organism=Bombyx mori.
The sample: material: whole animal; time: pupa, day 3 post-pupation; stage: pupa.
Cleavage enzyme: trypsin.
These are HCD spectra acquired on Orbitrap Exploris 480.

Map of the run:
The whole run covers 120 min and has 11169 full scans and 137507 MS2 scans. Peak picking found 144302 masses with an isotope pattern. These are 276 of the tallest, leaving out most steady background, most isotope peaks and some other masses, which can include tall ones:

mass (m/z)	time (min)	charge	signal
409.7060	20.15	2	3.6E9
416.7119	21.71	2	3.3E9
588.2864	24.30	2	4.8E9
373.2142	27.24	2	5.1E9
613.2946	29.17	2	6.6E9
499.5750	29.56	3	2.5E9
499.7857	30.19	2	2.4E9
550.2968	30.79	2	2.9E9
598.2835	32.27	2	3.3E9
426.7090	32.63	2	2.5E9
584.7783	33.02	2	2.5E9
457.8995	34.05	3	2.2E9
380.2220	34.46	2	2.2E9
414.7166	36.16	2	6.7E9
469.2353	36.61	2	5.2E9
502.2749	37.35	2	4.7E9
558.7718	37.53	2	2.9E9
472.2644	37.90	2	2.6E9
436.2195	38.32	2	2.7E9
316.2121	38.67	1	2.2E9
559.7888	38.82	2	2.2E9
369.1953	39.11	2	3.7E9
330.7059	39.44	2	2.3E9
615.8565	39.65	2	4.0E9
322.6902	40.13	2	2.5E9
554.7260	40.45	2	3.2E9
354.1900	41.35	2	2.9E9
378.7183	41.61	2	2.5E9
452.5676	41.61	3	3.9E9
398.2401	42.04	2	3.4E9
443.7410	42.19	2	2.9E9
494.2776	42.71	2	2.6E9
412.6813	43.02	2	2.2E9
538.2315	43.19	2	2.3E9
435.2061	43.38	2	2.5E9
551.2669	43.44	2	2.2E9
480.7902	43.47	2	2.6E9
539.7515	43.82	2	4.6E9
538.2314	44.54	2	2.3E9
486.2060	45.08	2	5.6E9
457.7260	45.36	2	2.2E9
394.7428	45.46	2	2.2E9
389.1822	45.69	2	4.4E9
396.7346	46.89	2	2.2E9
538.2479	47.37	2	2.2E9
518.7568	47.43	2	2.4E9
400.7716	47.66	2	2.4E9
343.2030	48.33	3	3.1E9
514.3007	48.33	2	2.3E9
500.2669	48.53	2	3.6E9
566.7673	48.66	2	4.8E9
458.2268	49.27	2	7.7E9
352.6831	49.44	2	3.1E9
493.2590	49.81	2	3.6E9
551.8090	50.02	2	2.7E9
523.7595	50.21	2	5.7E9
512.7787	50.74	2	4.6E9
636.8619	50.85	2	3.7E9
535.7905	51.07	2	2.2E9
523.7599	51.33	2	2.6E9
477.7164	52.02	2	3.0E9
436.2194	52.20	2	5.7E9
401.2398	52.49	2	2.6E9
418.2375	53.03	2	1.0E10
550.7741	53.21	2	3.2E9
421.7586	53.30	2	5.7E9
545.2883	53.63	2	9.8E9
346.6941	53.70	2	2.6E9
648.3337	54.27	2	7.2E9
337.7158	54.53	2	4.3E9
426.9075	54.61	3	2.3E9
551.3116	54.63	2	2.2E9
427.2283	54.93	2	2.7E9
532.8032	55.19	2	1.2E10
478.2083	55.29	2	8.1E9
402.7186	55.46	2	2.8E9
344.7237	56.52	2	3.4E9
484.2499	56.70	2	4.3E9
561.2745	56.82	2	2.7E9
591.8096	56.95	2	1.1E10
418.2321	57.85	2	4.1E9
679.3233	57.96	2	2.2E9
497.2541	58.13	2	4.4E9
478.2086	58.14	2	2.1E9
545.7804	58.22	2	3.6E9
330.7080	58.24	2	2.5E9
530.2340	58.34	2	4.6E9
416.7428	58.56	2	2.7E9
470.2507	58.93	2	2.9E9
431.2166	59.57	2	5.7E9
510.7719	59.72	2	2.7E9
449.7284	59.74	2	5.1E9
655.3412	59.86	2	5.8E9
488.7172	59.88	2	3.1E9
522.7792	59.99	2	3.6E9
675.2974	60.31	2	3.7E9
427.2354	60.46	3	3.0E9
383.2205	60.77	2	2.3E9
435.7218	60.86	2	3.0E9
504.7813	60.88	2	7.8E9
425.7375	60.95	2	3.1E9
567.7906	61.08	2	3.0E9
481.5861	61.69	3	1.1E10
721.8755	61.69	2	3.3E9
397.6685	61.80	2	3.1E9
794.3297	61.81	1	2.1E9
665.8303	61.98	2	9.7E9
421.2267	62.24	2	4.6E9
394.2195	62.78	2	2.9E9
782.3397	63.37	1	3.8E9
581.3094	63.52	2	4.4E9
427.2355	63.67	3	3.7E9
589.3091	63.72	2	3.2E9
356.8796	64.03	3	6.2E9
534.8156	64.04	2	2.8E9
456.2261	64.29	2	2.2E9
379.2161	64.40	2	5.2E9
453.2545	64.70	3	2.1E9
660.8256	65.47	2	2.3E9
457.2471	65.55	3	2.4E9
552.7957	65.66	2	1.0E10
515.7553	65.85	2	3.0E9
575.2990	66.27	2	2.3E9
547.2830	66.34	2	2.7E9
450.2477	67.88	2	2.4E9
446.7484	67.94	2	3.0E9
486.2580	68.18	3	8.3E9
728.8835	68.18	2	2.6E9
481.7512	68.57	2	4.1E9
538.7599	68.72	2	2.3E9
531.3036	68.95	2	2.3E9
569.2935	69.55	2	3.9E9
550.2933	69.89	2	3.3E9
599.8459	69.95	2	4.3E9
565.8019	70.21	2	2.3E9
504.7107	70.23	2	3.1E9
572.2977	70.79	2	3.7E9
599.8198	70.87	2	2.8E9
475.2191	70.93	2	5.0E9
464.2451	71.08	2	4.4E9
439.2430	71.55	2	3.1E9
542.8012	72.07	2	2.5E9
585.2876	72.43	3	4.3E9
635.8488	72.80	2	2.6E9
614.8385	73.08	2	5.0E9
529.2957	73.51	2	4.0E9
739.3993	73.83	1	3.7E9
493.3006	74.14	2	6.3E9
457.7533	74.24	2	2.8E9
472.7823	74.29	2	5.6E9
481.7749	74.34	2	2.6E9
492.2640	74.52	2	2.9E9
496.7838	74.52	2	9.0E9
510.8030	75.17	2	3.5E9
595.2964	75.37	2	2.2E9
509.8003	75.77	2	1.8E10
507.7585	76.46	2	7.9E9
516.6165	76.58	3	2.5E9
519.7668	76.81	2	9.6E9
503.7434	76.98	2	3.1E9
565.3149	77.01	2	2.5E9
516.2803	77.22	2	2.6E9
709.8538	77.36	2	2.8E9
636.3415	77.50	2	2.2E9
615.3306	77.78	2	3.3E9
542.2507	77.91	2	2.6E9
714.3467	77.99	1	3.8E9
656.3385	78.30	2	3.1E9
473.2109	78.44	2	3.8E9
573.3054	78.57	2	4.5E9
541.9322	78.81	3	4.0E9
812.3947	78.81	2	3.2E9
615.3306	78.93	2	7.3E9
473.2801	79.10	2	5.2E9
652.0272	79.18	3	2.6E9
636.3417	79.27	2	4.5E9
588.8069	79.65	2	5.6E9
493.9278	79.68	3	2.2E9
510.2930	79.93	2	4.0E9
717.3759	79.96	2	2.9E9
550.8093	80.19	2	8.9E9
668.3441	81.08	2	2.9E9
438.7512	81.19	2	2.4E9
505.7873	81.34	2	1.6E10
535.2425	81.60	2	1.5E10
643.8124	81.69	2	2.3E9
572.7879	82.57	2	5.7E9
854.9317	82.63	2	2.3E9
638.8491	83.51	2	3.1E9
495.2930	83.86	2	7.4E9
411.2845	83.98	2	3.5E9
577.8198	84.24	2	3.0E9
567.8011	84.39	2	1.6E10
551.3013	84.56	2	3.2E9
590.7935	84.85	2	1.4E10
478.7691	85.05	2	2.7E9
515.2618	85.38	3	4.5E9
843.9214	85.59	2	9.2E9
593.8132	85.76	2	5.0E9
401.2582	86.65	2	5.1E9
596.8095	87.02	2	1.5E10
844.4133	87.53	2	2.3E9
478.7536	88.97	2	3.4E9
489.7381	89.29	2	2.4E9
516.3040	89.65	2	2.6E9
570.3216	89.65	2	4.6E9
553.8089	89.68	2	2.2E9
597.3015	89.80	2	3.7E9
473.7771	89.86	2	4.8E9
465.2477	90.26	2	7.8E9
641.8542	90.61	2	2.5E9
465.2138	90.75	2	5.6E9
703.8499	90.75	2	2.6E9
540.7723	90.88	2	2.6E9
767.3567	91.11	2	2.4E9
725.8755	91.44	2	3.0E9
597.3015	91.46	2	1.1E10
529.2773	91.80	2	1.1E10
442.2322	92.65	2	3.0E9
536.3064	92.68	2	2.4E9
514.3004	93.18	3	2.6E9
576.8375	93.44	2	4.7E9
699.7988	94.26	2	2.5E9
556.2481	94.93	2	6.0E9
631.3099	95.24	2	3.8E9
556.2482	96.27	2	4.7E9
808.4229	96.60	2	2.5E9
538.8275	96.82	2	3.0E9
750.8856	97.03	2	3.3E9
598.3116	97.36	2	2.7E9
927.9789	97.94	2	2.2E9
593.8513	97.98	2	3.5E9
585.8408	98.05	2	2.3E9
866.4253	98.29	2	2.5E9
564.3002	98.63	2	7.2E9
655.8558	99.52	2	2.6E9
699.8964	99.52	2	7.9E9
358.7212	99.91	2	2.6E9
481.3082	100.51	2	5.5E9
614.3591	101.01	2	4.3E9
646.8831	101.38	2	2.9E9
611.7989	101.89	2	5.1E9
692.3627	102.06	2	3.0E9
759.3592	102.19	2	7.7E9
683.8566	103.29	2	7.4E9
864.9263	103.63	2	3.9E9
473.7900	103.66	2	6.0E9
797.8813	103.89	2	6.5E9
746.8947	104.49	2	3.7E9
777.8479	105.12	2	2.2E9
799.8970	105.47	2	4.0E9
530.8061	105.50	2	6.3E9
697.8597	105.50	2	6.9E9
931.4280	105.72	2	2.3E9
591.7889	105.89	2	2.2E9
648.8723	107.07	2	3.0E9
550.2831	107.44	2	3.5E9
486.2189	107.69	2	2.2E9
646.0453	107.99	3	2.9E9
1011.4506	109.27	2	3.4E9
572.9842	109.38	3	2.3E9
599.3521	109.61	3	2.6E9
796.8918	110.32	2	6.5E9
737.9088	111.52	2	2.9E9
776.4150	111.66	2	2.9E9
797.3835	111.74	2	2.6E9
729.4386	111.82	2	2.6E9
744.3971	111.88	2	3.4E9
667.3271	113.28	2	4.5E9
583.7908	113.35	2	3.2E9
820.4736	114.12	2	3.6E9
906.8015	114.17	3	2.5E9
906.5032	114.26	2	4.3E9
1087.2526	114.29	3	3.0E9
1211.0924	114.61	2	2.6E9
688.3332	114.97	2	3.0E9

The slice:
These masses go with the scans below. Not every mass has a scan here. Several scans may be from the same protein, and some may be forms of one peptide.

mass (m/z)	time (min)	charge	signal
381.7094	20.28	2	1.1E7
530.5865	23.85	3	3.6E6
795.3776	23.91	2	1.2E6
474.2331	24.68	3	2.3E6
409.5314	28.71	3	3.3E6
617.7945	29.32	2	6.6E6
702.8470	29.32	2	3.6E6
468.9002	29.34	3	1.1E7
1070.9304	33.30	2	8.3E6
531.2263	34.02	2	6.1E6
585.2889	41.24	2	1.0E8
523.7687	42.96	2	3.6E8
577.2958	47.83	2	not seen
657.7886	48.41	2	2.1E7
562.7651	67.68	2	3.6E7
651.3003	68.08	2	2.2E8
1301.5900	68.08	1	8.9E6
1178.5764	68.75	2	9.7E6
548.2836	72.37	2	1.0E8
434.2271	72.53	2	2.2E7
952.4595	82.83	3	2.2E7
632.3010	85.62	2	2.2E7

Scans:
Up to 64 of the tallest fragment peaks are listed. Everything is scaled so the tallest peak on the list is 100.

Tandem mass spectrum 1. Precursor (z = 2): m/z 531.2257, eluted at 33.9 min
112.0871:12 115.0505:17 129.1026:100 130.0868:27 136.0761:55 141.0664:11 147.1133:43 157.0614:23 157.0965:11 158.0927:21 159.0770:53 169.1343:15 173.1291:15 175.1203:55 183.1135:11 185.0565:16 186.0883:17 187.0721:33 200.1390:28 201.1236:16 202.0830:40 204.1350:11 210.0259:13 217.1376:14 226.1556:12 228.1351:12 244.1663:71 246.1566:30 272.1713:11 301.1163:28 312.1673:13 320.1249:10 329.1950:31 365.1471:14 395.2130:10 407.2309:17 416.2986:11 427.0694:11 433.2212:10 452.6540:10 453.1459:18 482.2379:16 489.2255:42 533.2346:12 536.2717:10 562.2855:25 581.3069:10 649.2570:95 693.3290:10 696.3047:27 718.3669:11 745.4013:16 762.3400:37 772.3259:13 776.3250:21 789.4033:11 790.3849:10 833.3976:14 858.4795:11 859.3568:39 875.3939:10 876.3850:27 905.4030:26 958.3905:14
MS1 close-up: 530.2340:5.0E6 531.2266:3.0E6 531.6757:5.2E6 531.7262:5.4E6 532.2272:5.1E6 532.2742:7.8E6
Top candidate: SNYC(cam)EYPK isolated at M+1
Certainty: almost certain, 99%
Alternative assignments: nothing close
Matched peaks:
ion	m/z
y1-H2O+	129.1026
y2+	244.1663
Y immonium	136.0761
y1+	147.1133
b2+	202.0830
y1-NH3+	130.0868
y5+	696.3047
internal YC(cam)E	453.1459
y3+	407.2309
b2-NH3+	185.0565
b3+	365.1471
y2-H2O+	226.1556
y4+	536.2717

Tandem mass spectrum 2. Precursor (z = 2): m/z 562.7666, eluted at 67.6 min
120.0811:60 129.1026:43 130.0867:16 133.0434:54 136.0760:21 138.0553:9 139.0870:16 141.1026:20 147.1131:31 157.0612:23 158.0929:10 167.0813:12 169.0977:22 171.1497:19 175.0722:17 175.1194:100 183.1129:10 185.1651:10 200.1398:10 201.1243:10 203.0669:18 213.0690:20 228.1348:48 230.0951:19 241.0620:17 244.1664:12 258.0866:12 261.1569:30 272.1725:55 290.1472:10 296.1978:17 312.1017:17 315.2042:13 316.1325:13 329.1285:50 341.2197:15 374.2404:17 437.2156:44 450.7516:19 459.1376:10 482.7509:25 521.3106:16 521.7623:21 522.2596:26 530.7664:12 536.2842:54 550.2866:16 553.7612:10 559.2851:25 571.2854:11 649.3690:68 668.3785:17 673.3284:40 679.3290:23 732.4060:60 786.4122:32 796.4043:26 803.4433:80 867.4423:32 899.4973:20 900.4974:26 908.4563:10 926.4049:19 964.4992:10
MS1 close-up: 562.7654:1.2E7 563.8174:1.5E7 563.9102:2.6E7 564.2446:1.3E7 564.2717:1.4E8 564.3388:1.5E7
Top candidate: C(cam)PAM(ox)LVFDR
Certainty: almost certain, 99%
Alternative assignments: nothing close
Matched peaks:
ion	m/z
y1+	175.1194
y7-CH4SO+	803.4433
y5+	649.3690
F immonium	120.0811
y6-CH4SO+	732.4060
a1+	133.0434
y4+	536.2842
b3+	329.1285
y3+	437.2156
y7+	867.4423
y6+	796.4043
y8-CH4SO+	900.4974
y8++	482.7509
a2+	230.0951
y8-CH4SO++	450.7516
internal PAM(ox)	316.1325
precursor-CH4SO++	530.7664
precursor-H2O++	553.7612
y8+	964.4992
y1-NH3+	158.0929
y2+	290.1472

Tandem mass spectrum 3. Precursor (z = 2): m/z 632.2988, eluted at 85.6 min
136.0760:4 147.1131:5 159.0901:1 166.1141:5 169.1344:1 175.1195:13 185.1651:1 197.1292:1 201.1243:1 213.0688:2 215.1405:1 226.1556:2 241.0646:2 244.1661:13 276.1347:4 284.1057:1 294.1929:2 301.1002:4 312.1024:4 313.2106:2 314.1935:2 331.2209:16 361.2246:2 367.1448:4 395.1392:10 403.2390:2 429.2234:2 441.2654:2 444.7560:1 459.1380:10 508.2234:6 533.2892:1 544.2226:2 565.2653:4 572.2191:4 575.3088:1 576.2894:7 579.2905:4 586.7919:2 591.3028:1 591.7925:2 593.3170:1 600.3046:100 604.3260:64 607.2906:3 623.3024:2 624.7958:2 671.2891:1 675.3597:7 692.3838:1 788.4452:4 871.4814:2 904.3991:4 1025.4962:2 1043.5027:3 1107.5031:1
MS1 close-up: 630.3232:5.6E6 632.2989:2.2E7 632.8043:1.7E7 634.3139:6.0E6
Top candidate: C(pyrocam)PAM(ox)LVFDRR
Certainty: about even, 40%
Alternative assignments: none of these - about even, 60%
Matched peaks:
ion	m/z
precursor-CH4SO++	600.3046
y2+	331.2209
y1+	175.1195
b4-CH4SO+	395.1392
b4+	459.1380
y4-NH3+	576.2894
y5-NH3+	675.3597
b5-CH4SO+	508.2234
b3+	312.1024
y6-NH3+	788.4452
b5+	572.2191
b6-CH4SO+	607.2906
y2-NH3+	314.1935
precursor-H2O++	623.3024
y2-H2O+	313.2106
b2+	241.0646
y3-NH3+	429.2234
y6++	403.2390
a2+	213.0688
b9-CH4SO+	1025.4962
b6+	671.2891
y4+	593.3170
a3+	284.1057
y5+	692.3838
y4-H2O+	575.3088

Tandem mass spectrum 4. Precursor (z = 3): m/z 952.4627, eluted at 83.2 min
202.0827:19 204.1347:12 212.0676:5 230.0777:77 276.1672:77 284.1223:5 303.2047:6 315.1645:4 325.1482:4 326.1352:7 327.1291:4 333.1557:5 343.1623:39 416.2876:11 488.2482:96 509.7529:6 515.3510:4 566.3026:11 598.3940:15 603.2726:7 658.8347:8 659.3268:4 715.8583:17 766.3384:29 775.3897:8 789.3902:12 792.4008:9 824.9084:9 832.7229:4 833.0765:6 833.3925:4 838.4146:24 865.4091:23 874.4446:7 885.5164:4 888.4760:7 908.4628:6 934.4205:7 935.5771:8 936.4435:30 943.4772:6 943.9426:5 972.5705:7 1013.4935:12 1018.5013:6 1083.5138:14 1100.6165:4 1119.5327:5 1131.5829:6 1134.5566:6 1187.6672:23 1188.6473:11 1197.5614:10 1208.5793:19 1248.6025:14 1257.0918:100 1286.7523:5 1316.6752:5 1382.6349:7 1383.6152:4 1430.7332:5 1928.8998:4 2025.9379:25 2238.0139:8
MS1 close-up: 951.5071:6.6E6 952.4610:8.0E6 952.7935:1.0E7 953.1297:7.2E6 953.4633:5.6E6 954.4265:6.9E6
Top candidate: NDIPPQSRPEPELGQNFAVYDPDTR
Certainty: almost certain, 99%
Alternative assignments: nothing close
Matched peaks:
ion	m/z
y4+	488.2482
b2+	230.0777
y2+	276.1672
b3+	343.1623
y8+	936.4435
y6+	766.3384
y22+++	838.4146
y7+	865.4091
y21++	1208.5793
a2+	202.0827
y22-NH3++	1248.6025
y9+	1083.5138
internal PPQSR	566.3026
y10+	1197.5614
y5+	603.2726
b3-NH3+	326.1352
y12+	1382.6349
b10+	1134.5566
b8+	908.4628
b2-H2O+	212.0676
internal NFA	333.1557
a3+	315.1645
b3-H2O+	325.1482

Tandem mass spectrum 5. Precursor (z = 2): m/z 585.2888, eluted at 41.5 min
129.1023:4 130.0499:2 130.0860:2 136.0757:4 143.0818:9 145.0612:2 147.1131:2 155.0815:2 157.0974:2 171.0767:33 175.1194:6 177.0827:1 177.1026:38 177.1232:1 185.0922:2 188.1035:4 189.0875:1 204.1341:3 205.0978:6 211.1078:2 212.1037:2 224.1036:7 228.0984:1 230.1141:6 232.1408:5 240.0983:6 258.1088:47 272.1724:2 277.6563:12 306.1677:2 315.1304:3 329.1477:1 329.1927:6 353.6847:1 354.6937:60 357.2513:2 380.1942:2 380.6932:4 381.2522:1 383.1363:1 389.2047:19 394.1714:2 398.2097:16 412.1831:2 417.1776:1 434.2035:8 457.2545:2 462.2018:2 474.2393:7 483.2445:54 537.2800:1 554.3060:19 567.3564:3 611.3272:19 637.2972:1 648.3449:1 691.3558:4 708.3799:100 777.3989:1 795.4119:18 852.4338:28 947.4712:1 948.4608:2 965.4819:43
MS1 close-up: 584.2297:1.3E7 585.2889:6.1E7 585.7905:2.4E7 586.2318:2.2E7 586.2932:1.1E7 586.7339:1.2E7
Top candidate: GFP(ox)GSPGPQGPR
Certainty: highly likely, 90%
Alternative assignments: nothing close
Matched peaks:
ion	m/z
y7+	708.3799
y7++	354.6937
y10++	483.2445
internal P(ox)GS	258.1088
y10+	965.4819
a2+	177.1026
internal P(ox)G	171.0767
y9+	852.4338
y8-H2O++	389.2047
y5+	554.3060
y6+	611.3272
y8+	795.4119
y8++	398.2097
internal P(ox)G-CO	143.0818
a5+	434.2035
y10-H2O++	474.2393
b2+	205.0978
y3+	329.1927
y1+	175.1194
internal P(ox)GS-H2O	240.0983
y7-NH3+	691.3558
internal PG	155.0815
y6++	306.1677
internal SP	185.0922
y2+	272.1724
b5+	462.2018
internal GS	145.0612
internal PGPQ	380.1942
internal SP-CO	157.0974
internal P(ox)GSPG	412.1831
y10-NH3+	948.4608
y4+	457.2545
y8-H2O+	777.3989
y5-NH3+	537.2800
y10-H2O+	947.4712

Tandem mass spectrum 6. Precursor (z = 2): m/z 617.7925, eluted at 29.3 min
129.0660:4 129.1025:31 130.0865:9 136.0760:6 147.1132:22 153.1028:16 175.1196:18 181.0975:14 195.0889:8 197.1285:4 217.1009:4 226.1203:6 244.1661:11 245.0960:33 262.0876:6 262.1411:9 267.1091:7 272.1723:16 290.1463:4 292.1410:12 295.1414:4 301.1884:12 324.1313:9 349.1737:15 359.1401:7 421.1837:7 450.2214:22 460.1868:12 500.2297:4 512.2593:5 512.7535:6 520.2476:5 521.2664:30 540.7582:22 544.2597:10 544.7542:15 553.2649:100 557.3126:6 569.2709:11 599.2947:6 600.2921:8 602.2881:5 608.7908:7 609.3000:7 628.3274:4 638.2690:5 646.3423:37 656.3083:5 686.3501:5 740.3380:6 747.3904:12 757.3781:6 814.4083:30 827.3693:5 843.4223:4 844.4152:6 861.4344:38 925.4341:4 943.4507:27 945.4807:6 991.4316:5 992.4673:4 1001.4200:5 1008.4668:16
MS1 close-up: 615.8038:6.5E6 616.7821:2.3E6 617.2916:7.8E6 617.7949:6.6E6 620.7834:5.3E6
Top candidate: PGHEGAEGAQGPK
Certainty: almost certain, 99%
Alternative assignments: nothing close
Matched peaks:
ion	m/z
y1-H2O+	129.1025
y9+	814.4083
y10+	943.4507
y1+	147.1132
y11++	540.7582
b3+	292.1410
y3+	301.1884
y2+	244.1661
y12++	569.2709
y1-NH3+	130.0865
internal GHE	324.1313
precursor-H2O++	608.7908
b4+	421.1837
y7+	686.3501
b11+	991.4316
y10-H2O+	925.4341

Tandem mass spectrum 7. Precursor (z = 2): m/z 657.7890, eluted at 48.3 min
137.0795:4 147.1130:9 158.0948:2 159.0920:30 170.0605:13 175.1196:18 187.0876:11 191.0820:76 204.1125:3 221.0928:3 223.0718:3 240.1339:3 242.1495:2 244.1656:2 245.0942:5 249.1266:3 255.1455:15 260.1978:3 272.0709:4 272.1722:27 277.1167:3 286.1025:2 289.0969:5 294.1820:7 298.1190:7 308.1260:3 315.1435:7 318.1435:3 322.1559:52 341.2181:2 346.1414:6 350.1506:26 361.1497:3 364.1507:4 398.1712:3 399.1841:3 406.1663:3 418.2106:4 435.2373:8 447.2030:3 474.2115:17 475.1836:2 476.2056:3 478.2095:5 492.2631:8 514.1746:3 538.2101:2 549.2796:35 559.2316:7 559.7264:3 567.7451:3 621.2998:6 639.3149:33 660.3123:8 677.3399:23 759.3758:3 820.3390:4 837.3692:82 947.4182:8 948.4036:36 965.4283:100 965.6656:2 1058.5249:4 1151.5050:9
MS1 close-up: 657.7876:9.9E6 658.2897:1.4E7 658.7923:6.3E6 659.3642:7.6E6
Top candidate: YWQC(cam)QGGYPR
Certainty: almost certain, 99%
Alternative assignments: nothing close
Matched peaks:
ion	m/z
y8+	965.4283
y7+	837.3692
a2+	322.1559
y8-NH3+	948.4036
y5+	549.2796
W immonium	159.0920
y2+	272.1722
b2+	350.1506
y6+	677.3399
y1+	175.1196
y2-NH3+	255.1455
y9+	1151.5050
y6-NH3+	660.3123
y3+	435.2373
y4+	492.2631
internal WQ	315.1435
internal QC(cam)	289.0969
b3+	478.2095
y7-NH3+	820.3390
y3-NH3+	418.2106
internal GYP	318.1435
internal GY	221.0928
y9-NH3++	567.7451
y1-NH3+	158.0948

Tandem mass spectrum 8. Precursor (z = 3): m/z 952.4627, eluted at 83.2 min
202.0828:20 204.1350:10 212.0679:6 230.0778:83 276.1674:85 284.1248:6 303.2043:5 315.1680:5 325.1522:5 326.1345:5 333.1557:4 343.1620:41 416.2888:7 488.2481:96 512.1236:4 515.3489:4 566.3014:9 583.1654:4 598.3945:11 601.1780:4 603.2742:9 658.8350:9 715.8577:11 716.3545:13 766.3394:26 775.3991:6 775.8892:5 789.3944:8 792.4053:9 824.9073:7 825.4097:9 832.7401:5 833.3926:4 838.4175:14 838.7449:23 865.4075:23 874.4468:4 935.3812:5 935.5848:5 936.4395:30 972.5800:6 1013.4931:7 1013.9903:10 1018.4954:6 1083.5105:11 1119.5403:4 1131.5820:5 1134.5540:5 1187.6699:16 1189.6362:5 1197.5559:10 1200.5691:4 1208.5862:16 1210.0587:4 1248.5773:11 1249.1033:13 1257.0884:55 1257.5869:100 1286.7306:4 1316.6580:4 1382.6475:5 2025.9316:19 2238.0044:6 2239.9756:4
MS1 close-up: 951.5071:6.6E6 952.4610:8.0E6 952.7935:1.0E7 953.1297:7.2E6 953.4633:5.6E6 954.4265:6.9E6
Same precursor as scan 4 and at about the same time. Recurring here: scan 4's y5+, y6+, y7+, y8+, y9+, y10+, y12+ and y21++.
Top candidate: NDIPPQSRPEPELGQNFAVYDPDTR
Certainty: almost certain, 99%
Alternative assignments: nothing close
Matched peaks:
ion	m/z
y4+	488.2481
y2+	276.1674
b2+	230.0778
b3+	343.1620
y8+	936.4395
y6+	766.3394
y7+	865.4075
a2+	202.0828
y21++	1208.5862
y9+	1083.5105
y10+	1197.5559
y5+	603.2742
b2-H2O+	212.0679
a3+	315.1680
b3-NH3+	326.1345
b3-H2O+	325.1522
y12+	1382.6475
b10+	1134.5540
internal NFA	333.1557

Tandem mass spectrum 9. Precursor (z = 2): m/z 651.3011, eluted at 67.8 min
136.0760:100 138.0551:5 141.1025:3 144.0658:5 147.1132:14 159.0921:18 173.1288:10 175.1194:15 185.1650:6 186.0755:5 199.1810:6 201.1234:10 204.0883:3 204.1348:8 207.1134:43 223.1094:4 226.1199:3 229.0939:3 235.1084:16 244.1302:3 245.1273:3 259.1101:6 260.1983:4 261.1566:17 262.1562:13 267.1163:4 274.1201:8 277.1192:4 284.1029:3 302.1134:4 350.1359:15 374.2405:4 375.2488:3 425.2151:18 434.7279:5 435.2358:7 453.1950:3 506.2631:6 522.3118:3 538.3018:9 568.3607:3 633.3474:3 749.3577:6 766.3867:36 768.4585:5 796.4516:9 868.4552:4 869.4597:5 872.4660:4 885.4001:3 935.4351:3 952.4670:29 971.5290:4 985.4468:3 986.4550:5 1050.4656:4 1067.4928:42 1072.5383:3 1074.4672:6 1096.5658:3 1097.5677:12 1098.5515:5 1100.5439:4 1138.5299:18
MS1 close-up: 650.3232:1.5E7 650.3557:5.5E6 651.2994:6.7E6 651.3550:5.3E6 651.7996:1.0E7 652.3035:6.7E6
Top candidate: YADWNNIYSR
Certainty: almost certain, 99%
Alternative assignments: nothing close
Matched peaks:
ion	m/z
Y immonium	136.0760
a2+	207.1134
y8+	1067.4928
y6+	766.3867
y7+	952.4670
y9+	1138.5299
W immonium	159.0921
y3+	425.2151
b2+	235.1084
b3+	350.1359
y1+	175.1194
y4+	538.3018
internal DW-CO	274.1201
y6-NH3+	749.3577
internal DW	302.1134
y8-NH3+	1050.4656
internal NN	229.0939
y7-NH3+	935.4351
y2-NH3+	245.1273

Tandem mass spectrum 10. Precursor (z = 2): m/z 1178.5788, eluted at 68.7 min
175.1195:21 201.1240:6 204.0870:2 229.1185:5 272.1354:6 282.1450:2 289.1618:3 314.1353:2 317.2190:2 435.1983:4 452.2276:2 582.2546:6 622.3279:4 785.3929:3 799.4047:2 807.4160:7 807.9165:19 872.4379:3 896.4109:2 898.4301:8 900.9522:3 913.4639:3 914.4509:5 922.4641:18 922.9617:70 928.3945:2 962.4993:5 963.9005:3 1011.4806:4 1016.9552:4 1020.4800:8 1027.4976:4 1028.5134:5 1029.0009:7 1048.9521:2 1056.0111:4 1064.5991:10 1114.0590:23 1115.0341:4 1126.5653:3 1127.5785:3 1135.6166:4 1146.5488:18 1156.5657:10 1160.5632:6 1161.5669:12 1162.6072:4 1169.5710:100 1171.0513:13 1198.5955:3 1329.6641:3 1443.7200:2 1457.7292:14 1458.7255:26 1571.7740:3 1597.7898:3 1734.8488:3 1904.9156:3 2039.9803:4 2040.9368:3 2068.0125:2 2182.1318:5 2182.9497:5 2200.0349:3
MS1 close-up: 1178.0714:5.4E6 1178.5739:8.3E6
Top candidate: EVAPDTERPYAVNQYGLYNR isolated at M+1
Certainty: highly likely, 95%
Alternative assignments: nothing close
Matched peaks:
ion	m/z
precursor-NH3++	1169.5710
y15++ iso1	922.9617
y12+ iso1	1458.7255
y1+	175.1195
y13++ iso1	807.9165
y15++	922.4641
y12+	1457.7292
b8+	898.4301
y13++	807.4160
y2-NH3+	272.1354
a2+	201.1240
b2+	229.1185
y17++	1028.5134
y8+	1027.4976
y3-NH3+	435.1983
y5+	622.3279
y7+	913.4639
y9+ iso1	1127.5785
y2+	289.1618
y6+	785.3929
y9+	1126.5653
internal PDT	314.1353
b3-H2O+	282.1450
y3+	452.2276

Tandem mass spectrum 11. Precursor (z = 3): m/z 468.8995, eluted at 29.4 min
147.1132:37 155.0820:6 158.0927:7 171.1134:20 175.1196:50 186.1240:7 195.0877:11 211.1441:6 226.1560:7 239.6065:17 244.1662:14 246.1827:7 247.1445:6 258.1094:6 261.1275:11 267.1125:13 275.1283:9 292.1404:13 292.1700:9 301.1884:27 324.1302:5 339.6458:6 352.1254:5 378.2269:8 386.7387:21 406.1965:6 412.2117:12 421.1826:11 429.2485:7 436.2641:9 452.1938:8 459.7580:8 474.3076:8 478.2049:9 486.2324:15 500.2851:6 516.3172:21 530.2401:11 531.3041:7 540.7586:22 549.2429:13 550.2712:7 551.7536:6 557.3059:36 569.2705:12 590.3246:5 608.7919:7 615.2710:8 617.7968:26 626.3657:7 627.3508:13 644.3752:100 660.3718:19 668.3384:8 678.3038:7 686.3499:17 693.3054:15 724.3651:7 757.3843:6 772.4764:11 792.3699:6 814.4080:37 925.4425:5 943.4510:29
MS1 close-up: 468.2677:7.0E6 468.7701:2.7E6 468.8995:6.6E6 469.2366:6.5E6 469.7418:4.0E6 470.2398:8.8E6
Against scan 6, this peptide measures about 170.11 Da heavier. Shared peaks include scan 6's y1+, y2+, y3+, y7+, y9+, y10+, y11++ and y12++.
Top candidate: GLPGHEGAEGAQGPK
Certainty: almost certain, 99%
Alternative assignments: nothing close
Matched peaks:
ion	m/z
y9+	814.4080
y1+	147.1132
y6+	557.3059
y10+	943.4510
y3+	301.1884
y13++	617.7968
y11++	540.7586
b2+	171.1134
y7+	686.3499
y2+	244.1662
internal PGH	292.1404
internal PGHEGA	549.2429
y12++	569.2705
internal PGHE	421.1826
internal PGHEG	478.2049
y7-H2O+	668.3384
y4+	429.2485
y13-H2O++	608.7919
y2-H2O+	226.1560
y5+	500.2851
y8+	757.3843
internal EGA	258.1094
y10-H2O+	925.4425
internal GHE	324.1302
Another precursor seems to contribute: RVDDEKGELVSR [z=3] - y1+ 175.1196, y4+ 474.3076, b4+ 486.2324, b5+ 615.2710, y6+ 660.3718

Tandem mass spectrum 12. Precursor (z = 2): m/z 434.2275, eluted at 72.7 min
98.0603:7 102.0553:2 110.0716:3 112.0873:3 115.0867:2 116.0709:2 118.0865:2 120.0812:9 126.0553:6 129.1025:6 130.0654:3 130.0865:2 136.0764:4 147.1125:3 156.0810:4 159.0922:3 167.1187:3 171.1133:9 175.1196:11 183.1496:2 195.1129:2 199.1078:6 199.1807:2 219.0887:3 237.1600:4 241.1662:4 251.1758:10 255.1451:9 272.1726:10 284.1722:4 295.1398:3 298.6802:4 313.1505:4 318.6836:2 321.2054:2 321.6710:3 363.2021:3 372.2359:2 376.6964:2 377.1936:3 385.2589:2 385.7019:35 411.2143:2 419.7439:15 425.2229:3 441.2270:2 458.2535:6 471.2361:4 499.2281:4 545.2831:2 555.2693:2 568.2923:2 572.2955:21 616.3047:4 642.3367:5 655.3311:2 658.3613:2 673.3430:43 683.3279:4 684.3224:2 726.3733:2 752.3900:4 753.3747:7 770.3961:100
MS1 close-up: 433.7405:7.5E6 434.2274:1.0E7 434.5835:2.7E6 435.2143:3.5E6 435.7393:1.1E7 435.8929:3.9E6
Top candidate: PPTNWPR
Certainty: almost certain, 99%
Alternative assignments: nothing close
Matched peaks:
ion	m/z
y6+	770.3961
y5+	673.3430
y6++	385.7019
y4+	572.2955
y1+	175.1196
y2+	272.1726
y2-NH3+	255.1451
internal PT-CO	171.1133
y6-NH3+	753.3747
y3+	458.2535
internal PT	199.1078
y6-H2O+	752.3900
internal PTN	313.1505
internal PTNW	499.2281
R-NH3 immonium	112.0873
a2+	167.1187
internal PTN-H2O	295.1398
precursor-H2O++	425.2229
W immonium	159.0922
b2+	195.1129
y5-H2O+	655.3311
y3-NH3+	441.2270
y4-NH3+	555.2693
y6-H2O++	376.6964

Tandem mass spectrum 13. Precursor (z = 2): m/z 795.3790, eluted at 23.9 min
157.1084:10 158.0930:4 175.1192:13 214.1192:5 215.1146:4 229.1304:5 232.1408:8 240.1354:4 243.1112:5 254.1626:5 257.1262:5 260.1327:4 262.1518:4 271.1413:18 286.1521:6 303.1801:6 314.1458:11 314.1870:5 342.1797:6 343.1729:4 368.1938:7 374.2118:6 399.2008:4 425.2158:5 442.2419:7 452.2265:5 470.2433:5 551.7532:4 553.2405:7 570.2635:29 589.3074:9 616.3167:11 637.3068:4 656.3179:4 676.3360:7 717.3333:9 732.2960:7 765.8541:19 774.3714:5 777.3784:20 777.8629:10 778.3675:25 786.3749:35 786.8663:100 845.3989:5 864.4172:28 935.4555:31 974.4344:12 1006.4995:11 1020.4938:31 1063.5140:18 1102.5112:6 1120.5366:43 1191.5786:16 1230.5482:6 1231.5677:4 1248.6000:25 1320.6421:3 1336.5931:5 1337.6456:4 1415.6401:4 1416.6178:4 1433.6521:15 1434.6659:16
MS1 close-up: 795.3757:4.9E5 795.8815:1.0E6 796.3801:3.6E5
Top candidate: RPSNDFQEQQQGR
Certainty: almost certain, 99%
Alternative assignments: nothing close
Matched peaks:
ion	m/z
precursor-NH3++	786.8663
precursor-H2O++	786.3749
y8+	1020.4938
b5+	570.2635
y12+ iso1	1434.6659
y12+	1433.6521
y1+	175.1192
b8+	974.4344
internal QQG	314.1458
y5+	616.3167
y1-H2O+	157.1084
b6+	717.3333
y2+	232.1408
b5-NH3+	553.2405
b10+	1230.5482
b9+	1102.5112
internal QQ	257.1262
y11+	1336.5931
b2+	254.1626
internal QQ-CO	229.1304
b7+	845.3989
y1-NH3+	158.0930
y3-NH3+	343.1729
y12-NH3+	1416.6178
b12+	1415.6401
y2-NH3+	215.1146
y10-H2O+	1231.5677
b9++	551.7532

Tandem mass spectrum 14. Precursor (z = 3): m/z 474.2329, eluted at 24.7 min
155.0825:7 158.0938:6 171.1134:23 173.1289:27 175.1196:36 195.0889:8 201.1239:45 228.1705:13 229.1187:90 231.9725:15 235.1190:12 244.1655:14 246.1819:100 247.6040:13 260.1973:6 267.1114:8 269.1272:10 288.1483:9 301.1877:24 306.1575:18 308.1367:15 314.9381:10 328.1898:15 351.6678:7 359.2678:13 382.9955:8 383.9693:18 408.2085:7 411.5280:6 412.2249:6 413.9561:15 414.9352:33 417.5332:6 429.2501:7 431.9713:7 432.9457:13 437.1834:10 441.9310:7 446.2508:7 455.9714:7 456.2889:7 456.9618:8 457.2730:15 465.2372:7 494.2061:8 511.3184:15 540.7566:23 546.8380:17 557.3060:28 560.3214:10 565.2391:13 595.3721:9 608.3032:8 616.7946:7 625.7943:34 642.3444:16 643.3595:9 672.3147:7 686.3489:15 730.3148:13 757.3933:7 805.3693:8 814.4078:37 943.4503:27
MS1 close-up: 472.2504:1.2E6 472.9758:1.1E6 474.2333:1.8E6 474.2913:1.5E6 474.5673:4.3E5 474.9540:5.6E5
Relative to scan 11, the neutral mass is about 16.00 Da heavier. The peaks in common include scan 11's y3+, y4+, y6+, y7+, y8+, y9+, y10+ and y11++. Shifted by that mass, divided by the ion's charge: that scan's y13++ to 625.7943.
Top candidate: GLP(ox)GHEGAEGAQGPK
Certainty: more likely than not, 70%
Alternative assignments: none of these - less likely, 30%
Matched peaks:
ion	m/z
y9+	814.4078
y13++	625.7943
y6+	557.3060
y10+	943.4503
y3+	301.1877
y11++	540.7566
b2+	171.1134
y7+	686.3489
internal P(ox)GH	308.1367
y2+	244.1655
internal P(ox)GHEGA	565.2391
y4+	429.2501
y13-H2O++	616.7946
y8+	757.3933
y4-NH3+	412.2249
y13+++	417.5332

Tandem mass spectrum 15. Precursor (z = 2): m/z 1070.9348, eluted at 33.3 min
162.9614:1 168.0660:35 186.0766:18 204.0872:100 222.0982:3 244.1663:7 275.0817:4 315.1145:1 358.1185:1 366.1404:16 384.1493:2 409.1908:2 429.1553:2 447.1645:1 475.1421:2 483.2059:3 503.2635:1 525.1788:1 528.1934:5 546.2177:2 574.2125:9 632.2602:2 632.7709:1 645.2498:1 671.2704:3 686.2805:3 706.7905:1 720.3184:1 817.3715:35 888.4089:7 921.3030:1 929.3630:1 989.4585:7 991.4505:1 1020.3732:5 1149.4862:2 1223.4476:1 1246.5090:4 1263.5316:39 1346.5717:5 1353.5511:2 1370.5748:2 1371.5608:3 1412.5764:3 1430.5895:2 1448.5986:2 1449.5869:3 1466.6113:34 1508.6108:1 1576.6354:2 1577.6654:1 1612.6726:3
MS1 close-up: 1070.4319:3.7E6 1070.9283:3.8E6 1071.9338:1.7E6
Top candidate: N(HexNAc2Hex2Fuc1)C(cam)TAPGC(cam)C(cam)VPK isolated at M+1
Certainty: highly likely, 90%
Alternative assignments: nothing close
Matched peaks:
ion	m/z
HexNAc	204.0872
Y0+	1263.5316
y7+	817.3715
HexNAc-2H2O	168.0660
Y1+	1466.6113
HexNAc-H2O	186.0766
HexHexNAc	366.1404
internal PGC(cam)C(cam)V	574.2125
y8+	888.4089
y9+	989.4585
y2+	244.1663
b9+	1020.3732
Hex2HexNAc	528.1934
b2+	275.0817
Y1+Fuc+	1612.6726
internal PGC(cam)C(cam)VP	671.2704
b4-H2O+	429.1553
internal PGC(cam)C(cam)	475.1421
y10+	1149.4862
y7++	409.1908
b4+	447.1645
y4+	503.2635
y6+	720.3184
internal PGC(cam)	315.1145
b8+	921.3030
b3-H2O+	358.1185

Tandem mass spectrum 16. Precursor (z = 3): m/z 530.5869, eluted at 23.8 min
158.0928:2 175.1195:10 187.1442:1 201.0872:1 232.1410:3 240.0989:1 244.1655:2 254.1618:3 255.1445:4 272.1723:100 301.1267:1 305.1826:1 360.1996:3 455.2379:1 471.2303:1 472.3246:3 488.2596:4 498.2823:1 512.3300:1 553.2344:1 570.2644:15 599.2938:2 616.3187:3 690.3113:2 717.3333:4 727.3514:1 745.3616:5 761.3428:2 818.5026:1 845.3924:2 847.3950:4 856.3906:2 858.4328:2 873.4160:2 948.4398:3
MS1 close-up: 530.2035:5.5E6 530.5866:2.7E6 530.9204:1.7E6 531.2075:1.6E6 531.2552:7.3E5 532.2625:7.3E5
Same neutral mass as scan 13, at another charge and at about the same time. The peaks in common include scan 13's b2+, b5+, b6+, b7+, y1+, y2+ and y5+.
Top candidate: RPSNDFQEQQQGR
Certainty: almost certain, 99%
Alternative assignments: nothing close
Matched peaks:
ion	m/z
b5+	570.2644
y1+	175.1195
y6+	745.3616
b6+	717.3333
y4+	488.2596
y5+	616.3187
y2+	232.1410
y3+	360.1996
b2+	254.1618
y5-NH3+	599.2938
b7+	845.3924
y7+	873.4160
y7-NH3+	856.3906
y1-NH3+	158.0928
b4+	455.2379
y6-H2O+	727.3514
y4-NH3+	471.2303
b5-NH3+	553.2344

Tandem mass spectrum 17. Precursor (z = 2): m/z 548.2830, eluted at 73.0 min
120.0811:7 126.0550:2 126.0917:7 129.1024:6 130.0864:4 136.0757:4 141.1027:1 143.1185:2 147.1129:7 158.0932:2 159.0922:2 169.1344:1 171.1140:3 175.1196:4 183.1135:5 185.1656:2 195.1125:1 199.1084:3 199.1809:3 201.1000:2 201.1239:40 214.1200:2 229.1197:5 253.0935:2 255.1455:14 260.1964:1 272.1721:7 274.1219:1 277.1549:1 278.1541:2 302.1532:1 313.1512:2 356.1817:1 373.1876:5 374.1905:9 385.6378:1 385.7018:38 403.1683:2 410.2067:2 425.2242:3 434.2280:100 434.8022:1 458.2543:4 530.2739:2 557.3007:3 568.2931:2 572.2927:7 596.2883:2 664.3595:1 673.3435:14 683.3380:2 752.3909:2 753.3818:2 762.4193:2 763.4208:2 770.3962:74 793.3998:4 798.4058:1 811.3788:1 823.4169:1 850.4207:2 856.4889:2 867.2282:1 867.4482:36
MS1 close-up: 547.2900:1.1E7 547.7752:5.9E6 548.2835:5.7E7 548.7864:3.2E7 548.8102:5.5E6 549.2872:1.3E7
Against scan 12, the neutral mass is about 228.11 Da heavier. Recurring here: that scan's y1+, y2+, y3+, y4+, y5+, y6+ and y6++.
Top candidate: DLPPTNWPR
Certainty: almost certain, 99%
Alternative assignments: nothing close
Matched peaks:
ion	m/z
y7++	434.2280
y6+	770.3962
a2+	201.1239
y6++	385.7018
y7+	867.4482
y5+	673.3435
y2-NH3+	255.1455
y2+	272.1721
y4+	572.2927
b2+	229.1197
y1+	175.1196
y3+	458.2543
internal PT	199.1084
y7-H2O++	425.2242
internal PT-CO	171.1140
internal PPTNW	596.2883
y7-NH3+	850.4207
y6-H2O+	752.3909
internal PPTN	410.2067
internal PTN	313.1512
y1-NH3+	158.0932
W immonium	159.0922
internal PP	195.1125

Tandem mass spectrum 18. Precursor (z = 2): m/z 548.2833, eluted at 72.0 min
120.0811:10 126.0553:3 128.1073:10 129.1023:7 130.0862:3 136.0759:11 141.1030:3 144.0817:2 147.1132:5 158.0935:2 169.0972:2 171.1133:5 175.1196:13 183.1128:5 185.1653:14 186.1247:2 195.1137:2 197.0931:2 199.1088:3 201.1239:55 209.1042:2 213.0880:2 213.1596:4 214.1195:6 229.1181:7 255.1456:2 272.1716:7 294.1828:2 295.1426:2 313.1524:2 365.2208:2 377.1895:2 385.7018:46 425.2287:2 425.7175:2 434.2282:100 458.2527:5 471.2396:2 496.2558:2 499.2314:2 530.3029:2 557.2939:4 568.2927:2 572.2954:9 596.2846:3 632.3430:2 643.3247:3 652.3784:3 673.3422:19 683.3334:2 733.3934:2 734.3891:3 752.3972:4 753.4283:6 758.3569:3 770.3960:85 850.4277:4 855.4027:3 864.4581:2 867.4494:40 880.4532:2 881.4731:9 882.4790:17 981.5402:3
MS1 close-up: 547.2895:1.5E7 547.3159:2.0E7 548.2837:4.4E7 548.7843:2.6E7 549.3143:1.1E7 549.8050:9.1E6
Same precursor as scan 17. Shared peaks include scan 17's y2+, y3+, y4+, y5+, y6+, y6++, y7+ and y7++.
Top candidate: DLPPTNWPR
Certainty: almost certain, 99%
Alternative assignments: nothing close
Matched peaks:
ion	m/z
y7++	434.2282
y6+	770.3960
a2+	201.1239
y6++	385.7018
y7+	867.4494
y5+	673.3422
y1+	175.1196
y4+	572.2954
b2+	229.1181
y2+	272.1716
internal PT-CO	171.1133
y3+	458.2527
y7-NH3+	850.4277
internal PT	199.1088
internal PPTNW	596.2846
y2-NH3+	255.1456
y7-NH3++	425.7175
y1-NH3+	158.0935
internal PP	195.1137
internal PTN	313.1524
internal PTN-H2O	295.1426
internal PTNW	499.2314
y6-NH3++	377.1895

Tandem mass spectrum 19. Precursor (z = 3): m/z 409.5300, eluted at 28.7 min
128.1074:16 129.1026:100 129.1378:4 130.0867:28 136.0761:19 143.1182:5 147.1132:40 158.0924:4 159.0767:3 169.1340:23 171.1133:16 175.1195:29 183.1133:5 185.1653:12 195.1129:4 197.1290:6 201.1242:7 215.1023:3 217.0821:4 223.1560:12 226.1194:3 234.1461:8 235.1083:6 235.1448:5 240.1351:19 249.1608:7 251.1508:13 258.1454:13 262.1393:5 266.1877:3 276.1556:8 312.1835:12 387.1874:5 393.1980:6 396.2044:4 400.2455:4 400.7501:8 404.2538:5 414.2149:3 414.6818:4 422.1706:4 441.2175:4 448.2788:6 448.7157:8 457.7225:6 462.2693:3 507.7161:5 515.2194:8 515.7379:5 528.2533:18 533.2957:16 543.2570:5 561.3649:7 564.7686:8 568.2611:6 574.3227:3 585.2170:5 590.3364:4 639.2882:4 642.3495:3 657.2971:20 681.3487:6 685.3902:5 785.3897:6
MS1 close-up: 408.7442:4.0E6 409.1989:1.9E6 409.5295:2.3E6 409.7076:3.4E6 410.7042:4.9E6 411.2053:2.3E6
Top candidate: IVADDKYC(cam)DK
Certainty: almost certain, 99%
Alternative assignments: nothing close
Matched peaks:
ion	m/z
y1-H2O+	129.1026
y1+	147.1132
y1-NH3+	130.0867
Y immonium	136.0761
a2+	185.1653
y8++	507.7161
y2+	262.1393
y6++	414.6818
y3+	422.1706
b3-H2O+	266.1877
b6+	642.3495

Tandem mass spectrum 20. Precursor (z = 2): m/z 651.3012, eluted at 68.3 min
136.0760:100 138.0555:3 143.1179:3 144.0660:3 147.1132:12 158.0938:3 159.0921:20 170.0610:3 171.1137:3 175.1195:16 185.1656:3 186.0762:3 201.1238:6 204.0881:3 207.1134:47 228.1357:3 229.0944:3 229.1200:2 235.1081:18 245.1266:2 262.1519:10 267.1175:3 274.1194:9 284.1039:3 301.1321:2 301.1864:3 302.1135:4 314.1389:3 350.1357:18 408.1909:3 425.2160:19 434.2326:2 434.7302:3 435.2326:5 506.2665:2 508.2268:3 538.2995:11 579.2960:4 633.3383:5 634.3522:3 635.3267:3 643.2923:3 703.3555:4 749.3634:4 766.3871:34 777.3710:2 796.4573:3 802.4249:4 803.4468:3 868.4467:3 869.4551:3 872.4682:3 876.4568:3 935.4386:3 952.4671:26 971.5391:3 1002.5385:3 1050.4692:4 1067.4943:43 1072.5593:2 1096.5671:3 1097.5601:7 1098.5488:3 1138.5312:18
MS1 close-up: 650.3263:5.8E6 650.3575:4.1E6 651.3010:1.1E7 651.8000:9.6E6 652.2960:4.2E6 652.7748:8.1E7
Same precursor as scan 9. Shared peaks include that scan's b3+, y1+, y3+, y4+, y6+, y7+, y8+ and y9+.
Top candidate: YADWNNIYSR
Certainty: almost certain, 99%
Alternative assignments: nothing close
Matched peaks:
ion	m/z
Y immonium	136.0760
a2+	207.1134
y8+	1067.4943
y6+	766.3871
y7+	952.4671
W immonium	159.0921
y3+	425.2160
y9+	1138.5312
b2+	235.1081
b3+	350.1357
y1+	175.1195
y4+	538.2995
y2+	262.1519
internal DW-CO	274.1194
internal DW	302.1135
y8-NH3+	1050.4692
y6-NH3+	749.3634
y7-NH3+	935.4386
internal NN	229.0944
y1-NH3+	158.0938
internal NI	228.1357
y3-NH3+	408.1909
internal WN	301.1321
y2-NH3+	245.1266

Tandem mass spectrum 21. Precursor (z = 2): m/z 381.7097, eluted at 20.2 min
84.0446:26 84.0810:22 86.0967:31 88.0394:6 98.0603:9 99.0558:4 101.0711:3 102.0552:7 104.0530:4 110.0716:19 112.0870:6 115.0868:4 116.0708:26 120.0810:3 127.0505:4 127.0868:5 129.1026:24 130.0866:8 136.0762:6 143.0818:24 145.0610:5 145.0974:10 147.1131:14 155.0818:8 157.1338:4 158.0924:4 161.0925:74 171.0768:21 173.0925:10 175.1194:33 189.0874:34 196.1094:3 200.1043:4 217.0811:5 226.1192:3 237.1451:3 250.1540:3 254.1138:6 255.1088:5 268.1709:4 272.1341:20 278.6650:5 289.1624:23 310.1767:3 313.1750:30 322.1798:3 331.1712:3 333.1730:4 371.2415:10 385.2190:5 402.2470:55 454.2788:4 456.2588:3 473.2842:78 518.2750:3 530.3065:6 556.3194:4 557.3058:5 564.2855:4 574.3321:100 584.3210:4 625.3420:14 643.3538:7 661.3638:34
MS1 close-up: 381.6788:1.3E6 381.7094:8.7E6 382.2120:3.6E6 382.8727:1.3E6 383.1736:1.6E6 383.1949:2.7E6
Top candidate: TSTAINR
Certainty: almost certain, 99%
Alternative assignments: nothing close
Matched peaks:
ion	m/z
y5+	574.3321
y4+	473.2842
a2+	161.0925
y3+	402.2470
b2+	189.0874
y6+	661.3638
y1+	175.1194
L/I immonium	86.0967
y2+	289.1624
b2-H2O+	171.0768
y2-NH3+	272.1341
internal TA-CO	145.0974
internal TA	173.0925
internal TA-H2O	155.0818
y6-H2O+	643.3538
R-NH3 immonium	112.0870
y5-NH3+	557.3058
y5-H2O++	278.6650
y3-NH3+	385.2190
y5-H2O+	556.3194
y1-NH3+	158.0924
y6-H2O++	322.1798
y4-NH3+	456.2588
y4++	237.1451

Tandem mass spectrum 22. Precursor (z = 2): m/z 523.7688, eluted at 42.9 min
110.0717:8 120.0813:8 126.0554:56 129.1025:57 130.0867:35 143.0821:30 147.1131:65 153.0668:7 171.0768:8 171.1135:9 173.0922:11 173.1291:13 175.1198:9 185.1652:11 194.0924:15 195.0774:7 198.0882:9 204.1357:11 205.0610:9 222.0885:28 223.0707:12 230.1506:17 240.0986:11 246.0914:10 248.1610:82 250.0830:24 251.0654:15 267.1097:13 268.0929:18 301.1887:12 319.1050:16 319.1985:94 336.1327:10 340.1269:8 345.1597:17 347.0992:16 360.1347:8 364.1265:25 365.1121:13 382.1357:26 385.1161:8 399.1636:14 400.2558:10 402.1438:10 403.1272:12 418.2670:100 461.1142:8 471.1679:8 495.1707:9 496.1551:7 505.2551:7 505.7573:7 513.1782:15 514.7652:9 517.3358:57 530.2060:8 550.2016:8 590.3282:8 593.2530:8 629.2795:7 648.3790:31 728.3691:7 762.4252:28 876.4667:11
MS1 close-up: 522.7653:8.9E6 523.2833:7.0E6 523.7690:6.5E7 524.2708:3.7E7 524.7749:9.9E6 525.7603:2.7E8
Top candidate: no confident match

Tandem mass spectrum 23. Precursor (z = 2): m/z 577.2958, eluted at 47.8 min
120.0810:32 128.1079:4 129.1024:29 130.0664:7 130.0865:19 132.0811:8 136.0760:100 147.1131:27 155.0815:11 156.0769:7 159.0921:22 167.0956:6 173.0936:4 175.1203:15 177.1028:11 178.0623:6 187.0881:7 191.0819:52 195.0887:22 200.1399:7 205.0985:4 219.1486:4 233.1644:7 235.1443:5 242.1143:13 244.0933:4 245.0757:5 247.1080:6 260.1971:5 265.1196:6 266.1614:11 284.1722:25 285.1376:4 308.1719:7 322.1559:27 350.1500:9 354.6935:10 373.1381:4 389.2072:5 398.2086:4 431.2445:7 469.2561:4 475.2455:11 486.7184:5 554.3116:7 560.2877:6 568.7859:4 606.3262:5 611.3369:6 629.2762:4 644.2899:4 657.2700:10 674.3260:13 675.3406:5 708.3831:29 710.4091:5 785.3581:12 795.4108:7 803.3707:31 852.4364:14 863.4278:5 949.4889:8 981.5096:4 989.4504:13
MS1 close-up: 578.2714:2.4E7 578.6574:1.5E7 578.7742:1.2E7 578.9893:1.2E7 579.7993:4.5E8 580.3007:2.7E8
Against scan 5, the neutral mass is about 15.99 Da lighter. Recurring here: that scan's y1+, y5+, y6+, y7+, y7++, y8+, y8++ and y9+. Moved by the same mass, divided by the ion's charge: that scan's y10+ to 949.4889, y10++ to 475.2455.
Top candidate: GFPGSPGPQGPR
Certainty: highly likely, 85%
Alternative assignments: none of these - less likely, 15%
Matched peaks:
ion	m/z
F immonium	120.0810
y7+	708.3831
y1+	175.1203
y9+	852.4364
internal PGS	242.1143
y10++	475.2455
a2+	177.1028
y7++	354.6935
y10+	949.4889
b2-H2O+	187.0881
y8+	795.4108
y5+	554.3116
y6+	611.3369
y8-H2O++	389.2072
b2+	205.0985
precursor-NH3++	568.7859
y8++	398.2086
Another precursor seems to contribute: YWENEFHK [z=2] - y1+ 147.1131, y2+ 284.1722, b2+ 350.1500, y3+ 431.2445, y4+ 560.2877, y5+ 674.3260, y6+ 803.3707, y7+ 989.4504

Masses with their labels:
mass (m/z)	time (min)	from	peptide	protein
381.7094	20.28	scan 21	TSTAINR	Collagen IV NC1 domain-containing protein (A0A8R2M9X2)
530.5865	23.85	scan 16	RPSNDFQEQQQGR	Chitin-binding type-2 domain-containing protein (A0A8R2AIY3)
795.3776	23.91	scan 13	RPSNDFQEQQQGR	Chitin-binding type-2 domain-containing protein (A0A8R2AIY3)
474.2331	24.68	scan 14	GLP(ox)GHEGAEGAQGPK (uncertain)	Collagen IV NC1 domain-containing protein (A0A8R2M9X2), if the peptide is right
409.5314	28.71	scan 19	IVADDKYC(cam)DK	Chitin-binding type-2 domain-containing protein (A0A8R2AIY3)
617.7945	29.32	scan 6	PGHEGAEGAQGPK	Collagen IV NC1 domain-containing protein (A0A8R2M9X2)
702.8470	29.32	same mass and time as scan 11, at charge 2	GLPGHEGAEGAQGPK	Collagen IV NC1 domain-containing protein (A0A8R2M9X2)
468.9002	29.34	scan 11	GLPGHEGAEGAQGPK	Collagen IV NC1 domain-containing protein (A0A8R2M9X2)
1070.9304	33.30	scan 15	N(HexNAc2Hex2Fuc1)C(cam)TAPGC(cam)C(cam)VPK isolated at M+1	Collagen IV NC1 domain-containing protein (A0A8R2M9X2)
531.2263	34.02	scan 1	SNYC(cam)EYPK isolated at M+1	Chitin-binding type-2 domain-containing protein (A0A8R2AIY3)
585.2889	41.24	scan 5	GFP(ox)GSPGPQGPR	Collagen IV NC1 domain-containing protein (A0A8R2M9X2)
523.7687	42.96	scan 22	not assigned	-
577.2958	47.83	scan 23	GFPGSPGPQGPR	Collagen IV NC1 domain-containing protein (A0A8R2M9X2)
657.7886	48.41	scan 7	YWQC(cam)QGGYPR	Chitin-binding type-2 domain-containing protein (A0A8R2AIY3)
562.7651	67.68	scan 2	C(cam)PAM(ox)LVFDR	Chitin-binding type-2 domain-containing protein (A0A8R2AIY3)
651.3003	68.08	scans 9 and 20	YADWNNIYSR	Collagen IV NC1 domain-containing protein (A0A8R2M9X2)
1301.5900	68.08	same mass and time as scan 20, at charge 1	YADWNNIYSR	Collagen IV NC1 domain-containing protein (A0A8R2M9X2)
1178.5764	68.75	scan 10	EVAPDTERPYAVNQYGLYNR isolated at M+1	Collagen IV NC1 domain-containing protein (A0A8R2M9X2)
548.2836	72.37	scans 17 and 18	DLPPTNWPR	Collagen IV NC1 domain-containing protein (A0A8R2M9X2)
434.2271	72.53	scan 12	PPTNWPR	Collagen IV NC1 domain-containing protein (A0A8R2M9X2)
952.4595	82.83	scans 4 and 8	NDIPPQSRPEPELGQNFAVYDPDTR	Collagen IV NC1 domain-containing protein (A0A8R2M9X2)
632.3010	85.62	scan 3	C(pyrocam)PAM(ox)LVFDRR (only a guess)	Chitin-binding type-2 domain-containing protein (A0A8R2AIY3), if the peptide is right

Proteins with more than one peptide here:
- Scans 1, 2, 7, 13, 16 and 19: 5 peptides of Chitin-binding type-2 domain-containing protein (A0A8R2AIY3). These scans cover residues 34-43, 80-87, 173-182, 186-194 and 232-244 of its 249 residues. Scan 3 may belong here too.
- Scans 4, 5, 6, 8, 9, 10, 11, 12, 15, 17, 18, 20, 21 and 23: 10 peptides of Collagen IV NC1 domain-containing protein (692625, A0A8R2M9X2). These scans cover residues 26-89, 92-109 and 118-144 of its 1813 residues. Scan 14 may belong here too.